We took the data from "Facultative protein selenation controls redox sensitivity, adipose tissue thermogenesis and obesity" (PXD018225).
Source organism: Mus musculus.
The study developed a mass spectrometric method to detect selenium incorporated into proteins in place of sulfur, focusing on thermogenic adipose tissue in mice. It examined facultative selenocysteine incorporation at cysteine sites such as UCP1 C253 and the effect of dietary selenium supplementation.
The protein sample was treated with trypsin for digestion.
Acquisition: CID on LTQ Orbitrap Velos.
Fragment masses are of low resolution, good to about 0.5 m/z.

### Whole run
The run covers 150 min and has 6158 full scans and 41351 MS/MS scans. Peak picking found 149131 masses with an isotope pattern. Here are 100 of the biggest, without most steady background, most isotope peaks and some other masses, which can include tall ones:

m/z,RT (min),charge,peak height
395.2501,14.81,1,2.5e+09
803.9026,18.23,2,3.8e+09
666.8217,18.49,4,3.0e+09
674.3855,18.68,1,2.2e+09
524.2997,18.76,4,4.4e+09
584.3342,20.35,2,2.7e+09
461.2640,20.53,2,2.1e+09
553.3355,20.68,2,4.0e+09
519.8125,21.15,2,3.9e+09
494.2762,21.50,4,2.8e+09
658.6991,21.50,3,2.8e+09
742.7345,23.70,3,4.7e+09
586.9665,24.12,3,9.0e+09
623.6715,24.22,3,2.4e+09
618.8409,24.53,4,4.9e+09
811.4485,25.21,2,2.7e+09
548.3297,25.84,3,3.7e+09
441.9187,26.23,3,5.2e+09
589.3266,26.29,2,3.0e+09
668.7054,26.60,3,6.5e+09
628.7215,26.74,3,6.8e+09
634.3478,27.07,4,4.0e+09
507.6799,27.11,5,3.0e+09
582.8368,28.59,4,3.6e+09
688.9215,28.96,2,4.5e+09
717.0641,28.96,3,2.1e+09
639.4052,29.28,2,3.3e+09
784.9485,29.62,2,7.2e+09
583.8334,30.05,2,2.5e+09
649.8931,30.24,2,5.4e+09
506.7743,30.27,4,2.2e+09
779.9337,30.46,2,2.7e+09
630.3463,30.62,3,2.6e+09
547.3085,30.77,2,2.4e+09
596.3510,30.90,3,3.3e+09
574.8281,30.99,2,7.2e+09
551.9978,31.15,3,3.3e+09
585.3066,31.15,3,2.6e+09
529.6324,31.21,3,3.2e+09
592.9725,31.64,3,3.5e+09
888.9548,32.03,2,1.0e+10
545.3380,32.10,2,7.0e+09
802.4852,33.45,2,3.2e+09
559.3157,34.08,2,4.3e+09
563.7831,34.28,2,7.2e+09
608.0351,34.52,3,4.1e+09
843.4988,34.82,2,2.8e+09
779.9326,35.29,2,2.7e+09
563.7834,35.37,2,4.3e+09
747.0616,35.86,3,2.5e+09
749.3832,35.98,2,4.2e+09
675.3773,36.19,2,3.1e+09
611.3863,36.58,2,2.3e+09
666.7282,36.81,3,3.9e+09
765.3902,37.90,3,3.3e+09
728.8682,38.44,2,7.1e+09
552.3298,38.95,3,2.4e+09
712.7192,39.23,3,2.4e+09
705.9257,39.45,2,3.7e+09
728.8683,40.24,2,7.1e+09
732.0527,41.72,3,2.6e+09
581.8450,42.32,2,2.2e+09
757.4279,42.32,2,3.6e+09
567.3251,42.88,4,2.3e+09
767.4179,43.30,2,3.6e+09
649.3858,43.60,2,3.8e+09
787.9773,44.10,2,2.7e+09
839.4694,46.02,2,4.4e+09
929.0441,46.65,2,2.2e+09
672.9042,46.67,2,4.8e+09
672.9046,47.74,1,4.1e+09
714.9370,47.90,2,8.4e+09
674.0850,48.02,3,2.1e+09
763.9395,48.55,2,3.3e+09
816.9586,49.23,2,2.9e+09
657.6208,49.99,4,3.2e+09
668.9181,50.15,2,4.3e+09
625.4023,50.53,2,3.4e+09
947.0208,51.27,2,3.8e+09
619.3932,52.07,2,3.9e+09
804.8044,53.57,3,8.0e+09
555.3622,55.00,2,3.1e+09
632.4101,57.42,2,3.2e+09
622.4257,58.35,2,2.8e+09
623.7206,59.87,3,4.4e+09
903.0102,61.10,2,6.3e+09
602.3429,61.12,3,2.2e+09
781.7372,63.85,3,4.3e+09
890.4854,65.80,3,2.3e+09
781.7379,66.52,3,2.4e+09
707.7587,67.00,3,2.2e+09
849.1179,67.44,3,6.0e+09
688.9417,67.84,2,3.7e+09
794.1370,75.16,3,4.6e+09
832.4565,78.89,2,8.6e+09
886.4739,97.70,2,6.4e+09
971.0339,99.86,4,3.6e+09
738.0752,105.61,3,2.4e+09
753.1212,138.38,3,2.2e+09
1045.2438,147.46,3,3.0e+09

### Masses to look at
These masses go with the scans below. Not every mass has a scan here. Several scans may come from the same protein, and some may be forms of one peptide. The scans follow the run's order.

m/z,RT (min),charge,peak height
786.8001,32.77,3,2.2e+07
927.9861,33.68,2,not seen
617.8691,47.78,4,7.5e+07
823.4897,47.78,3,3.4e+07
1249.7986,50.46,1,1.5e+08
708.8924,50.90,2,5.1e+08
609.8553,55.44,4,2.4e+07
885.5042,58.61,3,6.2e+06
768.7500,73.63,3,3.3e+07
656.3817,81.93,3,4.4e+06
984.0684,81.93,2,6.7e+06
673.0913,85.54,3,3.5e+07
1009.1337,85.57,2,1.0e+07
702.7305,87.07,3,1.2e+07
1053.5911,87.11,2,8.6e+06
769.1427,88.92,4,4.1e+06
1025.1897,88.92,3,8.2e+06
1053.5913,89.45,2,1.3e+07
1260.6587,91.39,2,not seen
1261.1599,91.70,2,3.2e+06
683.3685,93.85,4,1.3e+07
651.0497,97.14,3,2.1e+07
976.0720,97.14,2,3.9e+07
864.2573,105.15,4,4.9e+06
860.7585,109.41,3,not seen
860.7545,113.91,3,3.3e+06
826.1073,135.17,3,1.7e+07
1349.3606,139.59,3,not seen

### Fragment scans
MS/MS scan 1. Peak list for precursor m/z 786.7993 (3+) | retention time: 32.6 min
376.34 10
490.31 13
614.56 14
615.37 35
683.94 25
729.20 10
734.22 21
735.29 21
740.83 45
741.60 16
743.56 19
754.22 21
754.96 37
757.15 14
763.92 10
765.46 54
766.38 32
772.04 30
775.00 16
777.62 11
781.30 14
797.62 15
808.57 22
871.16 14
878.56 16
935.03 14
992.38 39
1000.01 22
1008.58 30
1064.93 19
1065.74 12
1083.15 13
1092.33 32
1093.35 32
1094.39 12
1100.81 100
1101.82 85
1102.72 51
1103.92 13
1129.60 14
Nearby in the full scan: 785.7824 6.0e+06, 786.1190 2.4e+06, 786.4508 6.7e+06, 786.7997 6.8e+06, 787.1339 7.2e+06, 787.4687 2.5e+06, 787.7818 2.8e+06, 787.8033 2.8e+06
Top candidate: (+229.16)-IGTLEK(+229.16)EHNIFQNK(+229.16) 99%
Protein: Kinectin (Ktn1, Q61595)
What each peak is: y1 (376.34), y2 (490.31), b4 (614.56), b7++ (615.37), b8++ (683.94), b9++ (740.83), b5 (743.56), y4 (765.46), y4 isotope (766.38), b10++ (797.62), y9++ (808.57), b11++ (871.16), y5 (878.56), b12++ (935.03), b13++ or y6 (992.38), y13++ (1008.58), b6 (1100.81), b6 isotope (1101.82), y7 (1129.60)

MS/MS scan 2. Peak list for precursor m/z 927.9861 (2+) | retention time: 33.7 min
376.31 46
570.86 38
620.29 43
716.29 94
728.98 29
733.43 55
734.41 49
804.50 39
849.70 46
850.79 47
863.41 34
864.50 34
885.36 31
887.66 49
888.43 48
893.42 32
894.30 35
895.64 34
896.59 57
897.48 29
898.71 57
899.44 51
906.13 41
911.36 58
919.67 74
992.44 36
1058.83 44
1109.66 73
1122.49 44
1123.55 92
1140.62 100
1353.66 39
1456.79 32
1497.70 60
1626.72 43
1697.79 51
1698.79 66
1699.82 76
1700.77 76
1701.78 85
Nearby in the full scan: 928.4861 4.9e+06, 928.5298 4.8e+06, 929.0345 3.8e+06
Top candidate: (+229.16)-ENFIAYQQEISQR 90%
Protein: Vacuolar protein sorting-associated protein 54 (Vps54, Q5SPW0)
What each peak is: b3 (620.29), b4-NH3 (716.29), b4 (733.43), b5 (804.50), y7 (888.43), y9 (1122.49)

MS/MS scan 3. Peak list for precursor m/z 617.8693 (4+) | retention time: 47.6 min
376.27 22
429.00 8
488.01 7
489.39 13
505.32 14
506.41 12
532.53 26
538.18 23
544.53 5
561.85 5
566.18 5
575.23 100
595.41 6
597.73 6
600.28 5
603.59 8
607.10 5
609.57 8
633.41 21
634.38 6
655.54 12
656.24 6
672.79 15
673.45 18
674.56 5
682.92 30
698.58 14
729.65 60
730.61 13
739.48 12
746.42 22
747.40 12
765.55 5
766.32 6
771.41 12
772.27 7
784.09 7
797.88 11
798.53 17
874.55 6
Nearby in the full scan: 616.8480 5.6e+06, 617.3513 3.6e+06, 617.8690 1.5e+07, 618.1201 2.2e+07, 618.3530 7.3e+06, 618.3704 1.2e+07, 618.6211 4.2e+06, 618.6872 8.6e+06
Top candidate: (+229.16)-SNK(+229.16)GELSGLLHQLQEK(+229.16) 99%
Protein: Kinectin (Ktn1, Q61595)
What each peak is: y1 (376.27), y2 (505.32), b11+++ (532.53), b6++ (544.53), b12+++ (575.23), y3 (633.41), y3 isotope (634.38), b14+++ (655.54), b9++ (672.79), b15+++ (698.58), b10++ (729.65), y4 (746.42), y4 isotope (747.40), b3-NH3 (771.41), b3-NH3 isotope (772.27), b11++ (797.88), y5 (874.55)

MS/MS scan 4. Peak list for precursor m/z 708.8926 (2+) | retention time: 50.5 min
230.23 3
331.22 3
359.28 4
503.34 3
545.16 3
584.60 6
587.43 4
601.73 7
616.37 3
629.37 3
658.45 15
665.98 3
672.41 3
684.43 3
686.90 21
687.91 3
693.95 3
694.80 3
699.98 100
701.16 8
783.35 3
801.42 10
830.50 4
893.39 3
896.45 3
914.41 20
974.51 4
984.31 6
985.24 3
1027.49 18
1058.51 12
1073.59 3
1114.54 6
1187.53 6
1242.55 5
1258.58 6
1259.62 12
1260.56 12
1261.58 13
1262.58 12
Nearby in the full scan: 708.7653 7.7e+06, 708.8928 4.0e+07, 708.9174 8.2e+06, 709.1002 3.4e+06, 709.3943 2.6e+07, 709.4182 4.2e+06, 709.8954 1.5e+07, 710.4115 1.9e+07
Top candidate: (+229.16)-EC(+125.05)LTLLSQR 99%
Protein: Metaxin-1 (Mtx1, P47802)
What each peak is: a1 (331.22), y4 (503.34), b2 (587.43), y5 (616.37), a3 (672.41), precursor-H2O++ (699.98), b4-H2O (783.35), b4 (801.42), y7 (830.50), b5-H2O (896.45), b5 (914.41), b6 (1027.49), y8 (1058.51), b7 (1114.54), b8 (1242.55)

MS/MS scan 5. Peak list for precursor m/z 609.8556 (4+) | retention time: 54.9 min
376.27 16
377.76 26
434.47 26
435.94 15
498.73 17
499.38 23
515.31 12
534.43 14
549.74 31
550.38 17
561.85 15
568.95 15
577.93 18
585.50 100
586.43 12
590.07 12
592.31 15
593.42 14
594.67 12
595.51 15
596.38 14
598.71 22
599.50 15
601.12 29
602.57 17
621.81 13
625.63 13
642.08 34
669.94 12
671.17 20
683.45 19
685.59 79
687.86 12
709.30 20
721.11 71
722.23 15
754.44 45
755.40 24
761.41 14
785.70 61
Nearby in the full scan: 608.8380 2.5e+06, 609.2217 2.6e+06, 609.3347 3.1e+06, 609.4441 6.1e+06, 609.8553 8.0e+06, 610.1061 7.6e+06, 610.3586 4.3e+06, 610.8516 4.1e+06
Top candidate: (+229.16)-GDLPAALEASIAC(+125.05)HK(+229.16)K(+229.16) 99%
Protein: Leucine-rich PPR motif-containing protein, mitochondrial (Lrpprc, Q6PB66)
What each peak is: y1 (376.27), b8++ (498.73), b3 (515.31), b9++ (534.43), y4++ (549.74), b10++ (577.93), y11+++ or y5++ (585.50), b12++ (669.94), b5 (683.45), y7++ (685.59), y8++ (721.11), b6 (754.44), b6 isotope (755.40), y9++ (785.70)

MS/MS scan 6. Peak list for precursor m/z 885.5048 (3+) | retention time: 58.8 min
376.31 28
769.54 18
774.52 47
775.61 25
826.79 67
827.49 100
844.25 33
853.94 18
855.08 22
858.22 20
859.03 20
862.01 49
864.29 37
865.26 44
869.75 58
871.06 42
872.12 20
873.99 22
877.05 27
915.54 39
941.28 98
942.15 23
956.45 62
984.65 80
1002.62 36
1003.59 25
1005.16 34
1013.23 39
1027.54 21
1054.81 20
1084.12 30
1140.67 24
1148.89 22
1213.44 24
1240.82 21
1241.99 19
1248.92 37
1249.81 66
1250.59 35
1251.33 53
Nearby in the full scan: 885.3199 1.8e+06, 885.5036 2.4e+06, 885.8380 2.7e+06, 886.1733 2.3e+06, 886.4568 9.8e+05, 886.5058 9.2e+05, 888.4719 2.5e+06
Top candidate: (+229.16)-STEVANGYK(+229.16)EDIDTALLK(+229.16) 35%
Protein: Transforming growth factor-beta receptor-associated protein 1 (Tgfbrap1, Q3UR70), if the peptide is right
What each peak is: y1 (376.31), b10++ (769.54), y5 (774.52), y5 isotope (775.61), b11++ (826.79), b13++ (941.28), y7 (1002.62), y7 isotope (1003.59), y14++ (1005.16), y15++ (1054.81)

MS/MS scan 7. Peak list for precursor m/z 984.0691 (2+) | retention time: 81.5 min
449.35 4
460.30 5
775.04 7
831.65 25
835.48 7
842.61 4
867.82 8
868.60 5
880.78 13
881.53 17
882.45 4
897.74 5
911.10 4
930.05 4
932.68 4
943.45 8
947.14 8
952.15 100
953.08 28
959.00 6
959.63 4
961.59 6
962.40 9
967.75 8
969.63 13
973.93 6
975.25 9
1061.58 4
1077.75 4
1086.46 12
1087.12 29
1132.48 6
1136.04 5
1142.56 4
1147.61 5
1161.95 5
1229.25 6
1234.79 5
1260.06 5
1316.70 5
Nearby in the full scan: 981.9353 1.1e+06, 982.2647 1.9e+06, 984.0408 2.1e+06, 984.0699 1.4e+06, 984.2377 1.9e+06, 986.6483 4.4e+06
Top candidate: (+229.16)-MVFINNIALAQM(+15.99)K(+229.16) 90%
Protein: Leucine-rich PPR motif-containing protein, mitochondrial (Lrpprc, Q6PB66)
What each peak is: b2 (460.30), y5 (835.48), precursor-H2O++ (975.25), b7 (1061.58), b8 (1132.48), b10 (1316.70)

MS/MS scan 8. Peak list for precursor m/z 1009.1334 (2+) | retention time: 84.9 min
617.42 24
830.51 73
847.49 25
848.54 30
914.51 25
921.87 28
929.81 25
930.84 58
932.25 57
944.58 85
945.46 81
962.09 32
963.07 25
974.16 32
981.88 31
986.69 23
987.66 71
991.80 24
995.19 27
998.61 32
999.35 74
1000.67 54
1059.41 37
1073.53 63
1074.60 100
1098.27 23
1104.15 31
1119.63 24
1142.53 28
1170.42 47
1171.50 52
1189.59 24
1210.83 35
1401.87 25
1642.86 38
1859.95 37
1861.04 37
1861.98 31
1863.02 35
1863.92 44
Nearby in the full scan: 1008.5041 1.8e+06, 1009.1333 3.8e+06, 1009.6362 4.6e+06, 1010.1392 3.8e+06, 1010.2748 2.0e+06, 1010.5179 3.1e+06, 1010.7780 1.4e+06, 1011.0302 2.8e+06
Top candidate: (+229.16)-ELK(+229.16)DLLTELQK(+229.16) 90%
Protein: Kinectin (Ktn1, Q61595)
What each peak is: y3 (617.42), y5 (847.49), b4 (944.58), y7 (1073.53), a6 (1142.53)

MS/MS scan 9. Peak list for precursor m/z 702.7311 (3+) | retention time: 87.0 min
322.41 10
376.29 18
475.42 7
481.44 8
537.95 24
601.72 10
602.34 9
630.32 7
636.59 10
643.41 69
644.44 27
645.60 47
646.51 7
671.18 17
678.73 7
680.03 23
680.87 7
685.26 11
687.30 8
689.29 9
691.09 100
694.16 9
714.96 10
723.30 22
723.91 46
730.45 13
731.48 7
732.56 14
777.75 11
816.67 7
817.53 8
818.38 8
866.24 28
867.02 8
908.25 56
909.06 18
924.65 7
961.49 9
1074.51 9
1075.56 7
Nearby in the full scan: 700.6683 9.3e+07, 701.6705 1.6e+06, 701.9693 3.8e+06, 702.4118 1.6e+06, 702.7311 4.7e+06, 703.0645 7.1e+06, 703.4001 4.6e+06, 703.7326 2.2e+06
Top candidate: (+229.16)-C(+125.05)IYNLLQSSSPAVK(+229.16) 99%
Protein: Coatomer subunit beta (Copb1, Q9JIF7)
What each peak is: y4++ (322.41), y1 (376.29), y2 (475.42), b5++ (481.44), b6++ (537.95), b7++ (601.72), y10++ (630.32), b8-H2O++ (636.59), y4 (643.41), y4 isotope (644.44), b8++ (645.60), b9-H2O++ (680.03), y11++ (687.30), b9++ (689.29), b10-H2O++ (723.30), y5 (730.45), y5 isotope (731.48), b10++ (732.56), y6 (817.53), b13++ (866.24), b5 (961.49), b6 (1074.51), b6 isotope (1075.56)

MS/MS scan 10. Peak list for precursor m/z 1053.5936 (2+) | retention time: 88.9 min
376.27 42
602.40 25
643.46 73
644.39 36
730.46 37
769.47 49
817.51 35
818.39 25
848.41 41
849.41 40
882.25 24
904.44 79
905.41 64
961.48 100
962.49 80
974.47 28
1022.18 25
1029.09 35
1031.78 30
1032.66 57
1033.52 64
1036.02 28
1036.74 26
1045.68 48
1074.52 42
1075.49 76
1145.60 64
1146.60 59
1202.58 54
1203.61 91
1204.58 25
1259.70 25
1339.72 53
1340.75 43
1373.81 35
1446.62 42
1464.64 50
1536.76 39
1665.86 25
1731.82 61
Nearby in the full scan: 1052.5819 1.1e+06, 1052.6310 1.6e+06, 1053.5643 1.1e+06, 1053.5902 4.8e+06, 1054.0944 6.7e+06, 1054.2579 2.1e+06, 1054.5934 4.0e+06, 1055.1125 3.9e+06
The same neutral mass as scan 9, in a different charge state, but 2 min later. The peaks in common include scan 9's b5, b6, y1, y4, y5 and y6.
Top candidate: (+229.16)-C(+125.05)IYNLLQSSSPAVK(+229.16) 99%
Protein: Coatomer subunit beta (Copb1, Q9JIF7)
What each peak is: y1 (376.27), y4 (643.46), y4 isotope (644.39), y5 (730.46), y6 (817.51), b4 (848.41), y7 (904.44), b5 (961.48), y8 (1032.66), b6 (1074.52), y9 (1145.60), b7 (1202.58)

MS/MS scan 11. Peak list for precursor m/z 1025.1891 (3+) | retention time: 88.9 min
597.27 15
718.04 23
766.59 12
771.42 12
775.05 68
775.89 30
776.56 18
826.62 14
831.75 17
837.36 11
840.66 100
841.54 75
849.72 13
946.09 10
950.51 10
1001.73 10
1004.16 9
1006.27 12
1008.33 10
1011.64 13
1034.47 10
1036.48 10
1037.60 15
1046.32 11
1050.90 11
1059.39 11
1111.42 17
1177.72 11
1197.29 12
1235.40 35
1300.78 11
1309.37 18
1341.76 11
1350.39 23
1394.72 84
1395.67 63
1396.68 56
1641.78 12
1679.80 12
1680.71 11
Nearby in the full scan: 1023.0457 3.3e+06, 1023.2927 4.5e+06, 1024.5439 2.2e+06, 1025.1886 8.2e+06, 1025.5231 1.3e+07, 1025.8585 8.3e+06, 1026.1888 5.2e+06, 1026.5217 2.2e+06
Top candidate: (+229.16)-VEPVGHADTGLENMPNFSLDDMVK(+229.16) 90%
Protein: Partitioning defective 3 homolog (Pard3, Q99NH2)
What each peak is: b10++ (597.27), b12++ (718.04), b13++ (775.05), b14++ or y21+++ (840.66), b16++ (946.09), b8 (1034.47), y7 (1036.48), y10 (1394.72), y10 isotope (1395.67), b14 (1679.80), b14 isotope (1680.71)

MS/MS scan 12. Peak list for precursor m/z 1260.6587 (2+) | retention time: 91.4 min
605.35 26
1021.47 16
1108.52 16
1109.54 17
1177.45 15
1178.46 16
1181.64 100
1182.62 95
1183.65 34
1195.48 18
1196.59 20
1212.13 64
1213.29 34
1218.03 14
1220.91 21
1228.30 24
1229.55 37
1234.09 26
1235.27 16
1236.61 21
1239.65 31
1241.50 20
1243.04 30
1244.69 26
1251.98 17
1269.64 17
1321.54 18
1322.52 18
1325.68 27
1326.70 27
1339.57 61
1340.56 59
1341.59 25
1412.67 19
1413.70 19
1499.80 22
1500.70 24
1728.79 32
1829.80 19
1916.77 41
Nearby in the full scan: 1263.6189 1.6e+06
Top candidate: (+229.16)-VFESTC(+125.05)SSGSPGSNQALLLLR 90%
Protein: Leucine-rich PPR motif-containing protein, mitochondrial (Lrpprc, Q6PB66)
What each peak is: b3 (605.35), b6 (1021.47), b7 (1108.52), b8-H2O (1177.45), b8-NH3 (1178.46), y11 (1181.64), b8 (1195.48), b10-H2O (1321.54), b10-H2O isotope (1322.52), y13 (1325.68), y13 isotope (1326.70), b10 (1339.57), b10 isotope (1340.56), y14 (1412.67), y14 isotope (1413.70), y15 (1499.80), y15 isotope (1500.70)

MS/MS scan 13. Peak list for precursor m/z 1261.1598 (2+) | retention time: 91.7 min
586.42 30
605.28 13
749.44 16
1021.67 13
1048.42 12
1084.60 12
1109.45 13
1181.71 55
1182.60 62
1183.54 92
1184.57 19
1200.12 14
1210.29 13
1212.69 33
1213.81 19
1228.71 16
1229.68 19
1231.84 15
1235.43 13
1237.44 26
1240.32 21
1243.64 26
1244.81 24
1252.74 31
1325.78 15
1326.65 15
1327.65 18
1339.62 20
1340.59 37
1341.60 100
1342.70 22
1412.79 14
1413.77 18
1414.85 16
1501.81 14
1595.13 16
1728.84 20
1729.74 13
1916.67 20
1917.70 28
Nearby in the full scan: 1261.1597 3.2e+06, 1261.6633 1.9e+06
Top candidate: (+229.16)-VFESTC(+125.05)SSGSPGSNQALLLLR picked at isotope +1 90%
Protein: Leucine-rich PPR motif-containing protein, mitochondrial (Lrpprc, Q6PB66)
What each peak is: b3 (605.28), b6 (1021.67), y10 (1084.60), y11 (1181.71), b9 (1252.74), y13 (1325.78), y13 isotope (1326.65), b10 (1339.62), y14 (1412.79)

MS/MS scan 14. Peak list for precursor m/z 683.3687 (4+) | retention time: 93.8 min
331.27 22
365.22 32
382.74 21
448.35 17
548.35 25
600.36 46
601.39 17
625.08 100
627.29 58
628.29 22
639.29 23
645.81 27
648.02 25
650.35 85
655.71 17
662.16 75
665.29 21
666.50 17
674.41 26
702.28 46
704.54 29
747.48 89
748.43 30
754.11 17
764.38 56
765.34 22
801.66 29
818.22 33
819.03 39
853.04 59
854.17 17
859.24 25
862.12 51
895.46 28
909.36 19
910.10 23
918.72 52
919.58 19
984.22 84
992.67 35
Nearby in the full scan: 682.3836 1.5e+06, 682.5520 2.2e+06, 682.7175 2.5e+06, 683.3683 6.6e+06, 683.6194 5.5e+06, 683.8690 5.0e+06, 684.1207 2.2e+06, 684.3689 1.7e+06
Top candidate: unassigned

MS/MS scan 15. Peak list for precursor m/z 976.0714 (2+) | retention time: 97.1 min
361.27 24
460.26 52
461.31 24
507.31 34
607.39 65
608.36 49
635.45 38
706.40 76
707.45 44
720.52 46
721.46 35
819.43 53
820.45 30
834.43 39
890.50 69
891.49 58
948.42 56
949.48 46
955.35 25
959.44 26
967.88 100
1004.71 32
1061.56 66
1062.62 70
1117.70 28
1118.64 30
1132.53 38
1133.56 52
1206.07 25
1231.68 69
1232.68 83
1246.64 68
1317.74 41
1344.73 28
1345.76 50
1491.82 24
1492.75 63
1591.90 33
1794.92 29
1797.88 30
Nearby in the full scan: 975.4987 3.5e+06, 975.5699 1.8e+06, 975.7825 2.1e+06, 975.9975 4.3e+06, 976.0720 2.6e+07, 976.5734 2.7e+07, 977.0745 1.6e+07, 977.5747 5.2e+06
Against scan 7, the neutral mass is about 16.00 Da lighter. Shared peaks include that scan's b2, b7 and b8. Shifted by that mass: scan 7's y5 to 819.43.
Top candidate: (+229.16)-MVFINNIALAQMK(+229.16) 99%
Protein: Leucine-rich PPR motif-containing protein, mitochondrial (Lrpprc, Q6PB66)
What each peak is: b1 (361.27), b2 (460.26), y2 (507.31), b3 (607.39), y3 (635.45), y4 (706.40), y4 isotope (707.45), b4 (720.52), y5 (819.43), y5 isotope (820.45), b5 (834.43), y6 (890.50), b6 (948.42), precursor-NH3++ (967.88), b7 (1061.56), y8 (1117.70), b8 (1132.53), y9 (1231.68), y10 (1344.73), y11 (1491.82)

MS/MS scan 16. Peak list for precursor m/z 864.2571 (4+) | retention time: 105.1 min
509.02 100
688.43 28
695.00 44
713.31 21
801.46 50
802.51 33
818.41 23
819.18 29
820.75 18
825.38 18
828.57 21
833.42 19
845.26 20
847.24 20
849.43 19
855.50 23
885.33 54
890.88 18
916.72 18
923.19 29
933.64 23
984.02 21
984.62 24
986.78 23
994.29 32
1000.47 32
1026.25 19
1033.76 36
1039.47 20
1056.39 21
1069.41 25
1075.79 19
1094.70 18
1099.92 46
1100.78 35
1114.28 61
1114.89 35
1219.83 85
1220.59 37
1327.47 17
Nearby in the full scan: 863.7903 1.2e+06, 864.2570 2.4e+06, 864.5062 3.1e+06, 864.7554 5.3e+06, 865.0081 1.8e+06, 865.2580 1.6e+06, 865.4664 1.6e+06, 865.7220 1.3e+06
Top candidate: none found

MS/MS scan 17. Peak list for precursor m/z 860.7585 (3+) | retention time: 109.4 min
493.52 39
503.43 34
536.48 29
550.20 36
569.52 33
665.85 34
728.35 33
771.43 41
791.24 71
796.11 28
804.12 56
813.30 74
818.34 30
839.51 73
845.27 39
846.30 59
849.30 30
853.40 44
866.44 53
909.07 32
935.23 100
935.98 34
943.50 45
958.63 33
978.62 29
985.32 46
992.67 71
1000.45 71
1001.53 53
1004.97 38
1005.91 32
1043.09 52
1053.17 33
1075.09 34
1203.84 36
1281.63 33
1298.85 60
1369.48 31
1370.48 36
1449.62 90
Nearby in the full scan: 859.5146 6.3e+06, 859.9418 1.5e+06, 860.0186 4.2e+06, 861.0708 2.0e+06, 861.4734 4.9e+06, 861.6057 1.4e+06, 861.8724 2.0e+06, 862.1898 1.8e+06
Top candidate: (+229.16)-LASNIQELLC(+125.05)NASDVC(+125.05)HDR 60%
Protein: Vacuolar protein sorting-associated protein 54 (Vps54, Q5SPW0), if the peptide is right
What each peak is: b5 (728.35), b12-H2O++ (804.12), b12++ (813.30), b18++ (1203.84), y10 (1369.48)

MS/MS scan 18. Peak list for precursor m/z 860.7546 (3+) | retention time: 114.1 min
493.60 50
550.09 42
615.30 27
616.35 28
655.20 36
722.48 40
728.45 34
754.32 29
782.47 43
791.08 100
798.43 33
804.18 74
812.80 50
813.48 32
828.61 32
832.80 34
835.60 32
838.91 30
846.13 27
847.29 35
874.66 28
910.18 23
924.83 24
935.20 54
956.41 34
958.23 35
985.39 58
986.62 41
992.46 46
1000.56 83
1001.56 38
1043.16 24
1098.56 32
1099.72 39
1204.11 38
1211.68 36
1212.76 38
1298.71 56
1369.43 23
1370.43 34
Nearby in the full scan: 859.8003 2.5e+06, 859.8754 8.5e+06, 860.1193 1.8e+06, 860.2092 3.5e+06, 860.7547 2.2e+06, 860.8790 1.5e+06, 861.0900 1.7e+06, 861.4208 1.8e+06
Top candidate: (+229.16)-LASNIQELLC(+125.05)NASDVC(+125.05)HDR 90%
Protein: Vacuolar protein sorting-associated protein 54 (Vps54, Q5SPW0)
What each peak is: b4 (615.30), y4 (655.20), b5 (728.45), y5 (754.32), y12++ (798.43), b12++ (812.80), y7 (956.41), b7 (985.39), b8 (1098.56), b9 (1211.68), y10 (1369.43)

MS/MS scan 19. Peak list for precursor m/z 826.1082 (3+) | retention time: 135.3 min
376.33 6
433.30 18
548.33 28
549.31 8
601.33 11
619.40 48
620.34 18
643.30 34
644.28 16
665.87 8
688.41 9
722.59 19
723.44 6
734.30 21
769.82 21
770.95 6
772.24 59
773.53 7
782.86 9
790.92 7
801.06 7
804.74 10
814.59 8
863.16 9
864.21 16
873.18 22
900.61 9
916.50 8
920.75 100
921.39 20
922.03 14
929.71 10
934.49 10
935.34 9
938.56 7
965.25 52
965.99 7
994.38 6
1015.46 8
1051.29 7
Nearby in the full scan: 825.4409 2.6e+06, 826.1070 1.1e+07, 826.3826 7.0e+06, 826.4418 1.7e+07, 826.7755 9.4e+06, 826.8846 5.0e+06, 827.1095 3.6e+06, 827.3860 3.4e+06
Top candidate: (+229.16)-QADVPAEFQDLVDSIADGK(+229.16) 90%
Protein: Vacuolar protein sorting-associated protein 54 (Vps54, Q5SPW0)
What each peak is: y1 (376.33), y2 (433.30), y3 (548.33), y3 isotope (549.31), y4-H2O (601.33), y4 (619.40), y4 isotope (620.34), b4 (643.30), b4 isotope (644.28), b10++ (665.87), b11++ (722.59), b12++ (772.24), b14++ (873.18), y7-H2O (916.50), b15-H2O++ (920.75), b15++ (929.71), y7 (934.49), b16++ (965.25)

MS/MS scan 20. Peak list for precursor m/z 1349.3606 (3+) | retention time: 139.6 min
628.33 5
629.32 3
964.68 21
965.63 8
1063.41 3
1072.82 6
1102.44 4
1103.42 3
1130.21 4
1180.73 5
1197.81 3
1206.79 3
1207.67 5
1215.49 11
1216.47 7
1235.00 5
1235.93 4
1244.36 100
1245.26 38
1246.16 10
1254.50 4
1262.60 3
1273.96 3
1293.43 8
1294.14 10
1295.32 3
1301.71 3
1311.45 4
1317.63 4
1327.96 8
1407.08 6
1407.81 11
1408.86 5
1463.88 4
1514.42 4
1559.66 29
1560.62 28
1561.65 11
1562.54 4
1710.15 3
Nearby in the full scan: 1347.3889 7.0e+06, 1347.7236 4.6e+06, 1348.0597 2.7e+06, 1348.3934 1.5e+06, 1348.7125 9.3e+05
Top candidate: (+42.01)-TAAENVC(+125.05)YTLINVPMDSEPPSEISLK(+229.16)NDLEK(+229.16) 90%
Protein: Coatomer subunit beta (Copb1, Q9JIF7)
What each peak is: b6 (628.33), y13++ (964.68), y15++ (1072.82), b9-H2O (1102.44), y16++ (1130.21), b10-H2O (1215.49), y18++ (1244.36), y28+++ (1254.50), y19++ (1294.14), y30+++ (1301.71), y7 (1317.63), y21++ (1407.08), y22++ (1463.88), y23++ (1514.42), b13 (1559.66), b13 isotope (1560.62), y25++ (1710.15)

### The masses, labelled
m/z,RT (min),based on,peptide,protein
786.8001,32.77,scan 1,(+229.16)-IGTLEK(+229.16)EHNIFQNK(+229.16),Ktn1
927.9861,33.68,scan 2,(+229.16)-ENFIAYQQEISQR,Vps54
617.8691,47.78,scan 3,(+229.16)-SNK(+229.16)GELSGLLHQLQEK(+229.16),Ktn1
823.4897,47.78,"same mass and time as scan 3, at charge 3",(+229.16)-SNK(+229.16)GELSGLLHQLQEK(+229.16),Ktn1
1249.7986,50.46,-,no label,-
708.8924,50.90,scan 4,(+229.16)-EC(+125.05)LTLLSQR,Mtx1
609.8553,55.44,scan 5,(+229.16)-GDLPAALEASIAC(+125.05)HK(+229.16)K(+229.16),Lrpprc
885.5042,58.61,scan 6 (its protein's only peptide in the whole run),(+229.16)-STEVANGYK(+229.16)EDIDTALLK(+229.16) (only a guess),"Tgfbrap1, if the peptide is right (rests on one peptide)"
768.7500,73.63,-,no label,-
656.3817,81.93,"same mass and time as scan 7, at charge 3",(+229.16)-MVFINNIALAQM(+15.99)K(+229.16),Lrpprc
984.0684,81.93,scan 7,(+229.16)-MVFINNIALAQM(+15.99)K(+229.16),Lrpprc
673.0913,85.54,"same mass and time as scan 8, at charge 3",(+229.16)-ELK(+229.16)DLLTELQK(+229.16),Ktn1
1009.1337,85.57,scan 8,(+229.16)-ELK(+229.16)DLLTELQK(+229.16),Ktn1
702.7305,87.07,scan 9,(+229.16)-C(+125.05)IYNLLQSSSPAVK(+229.16),Copb1
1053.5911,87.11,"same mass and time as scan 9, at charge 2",(+229.16)-C(+125.05)IYNLLQSSSPAVK(+229.16),Copb1
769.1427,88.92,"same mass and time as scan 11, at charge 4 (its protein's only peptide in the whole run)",(+229.16)-VEPVGHADTGLENMPNFSLDDMVK(+229.16),Pard3 (rests on one peptide)
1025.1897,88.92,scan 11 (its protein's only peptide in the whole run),(+229.16)-VEPVGHADTGLENMPNFSLDDMVK(+229.16),Pard3 (rests on one peptide)
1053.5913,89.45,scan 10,(+229.16)-C(+125.05)IYNLLQSSSPAVK(+229.16),Copb1
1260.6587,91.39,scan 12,(+229.16)-VFESTC(+125.05)SSGSPGSNQALLLLR,Lrpprc
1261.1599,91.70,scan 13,(+229.16)-VFESTC(+125.05)SSGSPGSNQALLLLR picked at isotope +1,Lrpprc
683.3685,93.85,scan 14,no label,-
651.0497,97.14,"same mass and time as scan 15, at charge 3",(+229.16)-MVFINNIALAQMK(+229.16),Lrpprc
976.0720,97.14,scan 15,(+229.16)-MVFINNIALAQMK(+229.16),Lrpprc
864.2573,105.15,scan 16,no label,-
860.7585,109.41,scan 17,(+229.16)-LASNIQELLC(+125.05)NASDVC(+125.05)HDR (uncertain),"Vps54, if the peptide is right"
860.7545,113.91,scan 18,(+229.16)-LASNIQELLC(+125.05)NASDVC(+125.05)HDR,Vps54
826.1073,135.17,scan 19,(+229.16)-QADVPAEFQDLVDSIADGK(+229.16),Vps54
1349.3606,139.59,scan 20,(+42.01)-TAAENVC(+125.05)YTLINVPMDSEPPSEISLK(+229.16)NDLEK(+229.16),Copb1

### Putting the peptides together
- Scans 1, 3 and 8: 3 peptides of Kinectin (Ktn1, Q61595). These scans cover residues 325-340, 383-396 and 1205-1215 of its 1327 residues.
- Scans 2, 18 and 19: 3 peptides of Vacuolar protein sorting-associated protein 54 (Vps54, Q5SPW0). These scans cover residues 115-127, 595-613 and 694-712 of its 977 residues. Scan 17 may belong here too.
- Scans 5, 7, 12, 13 and 15: 3 peptides of Leucine-rich PPR motif-containing protein, mitochondrial (Lrpprc, Q6PB66). These scans cover residues 107-127, 835-850 and 1175-1187 of its 1392 residues.
- Scans 9, 10 and 20: 2 peptides of Coatomer subunit beta (Copb1, Q9JIF7). These scans cover residues 2-32 and 248-261 of its 953 residues.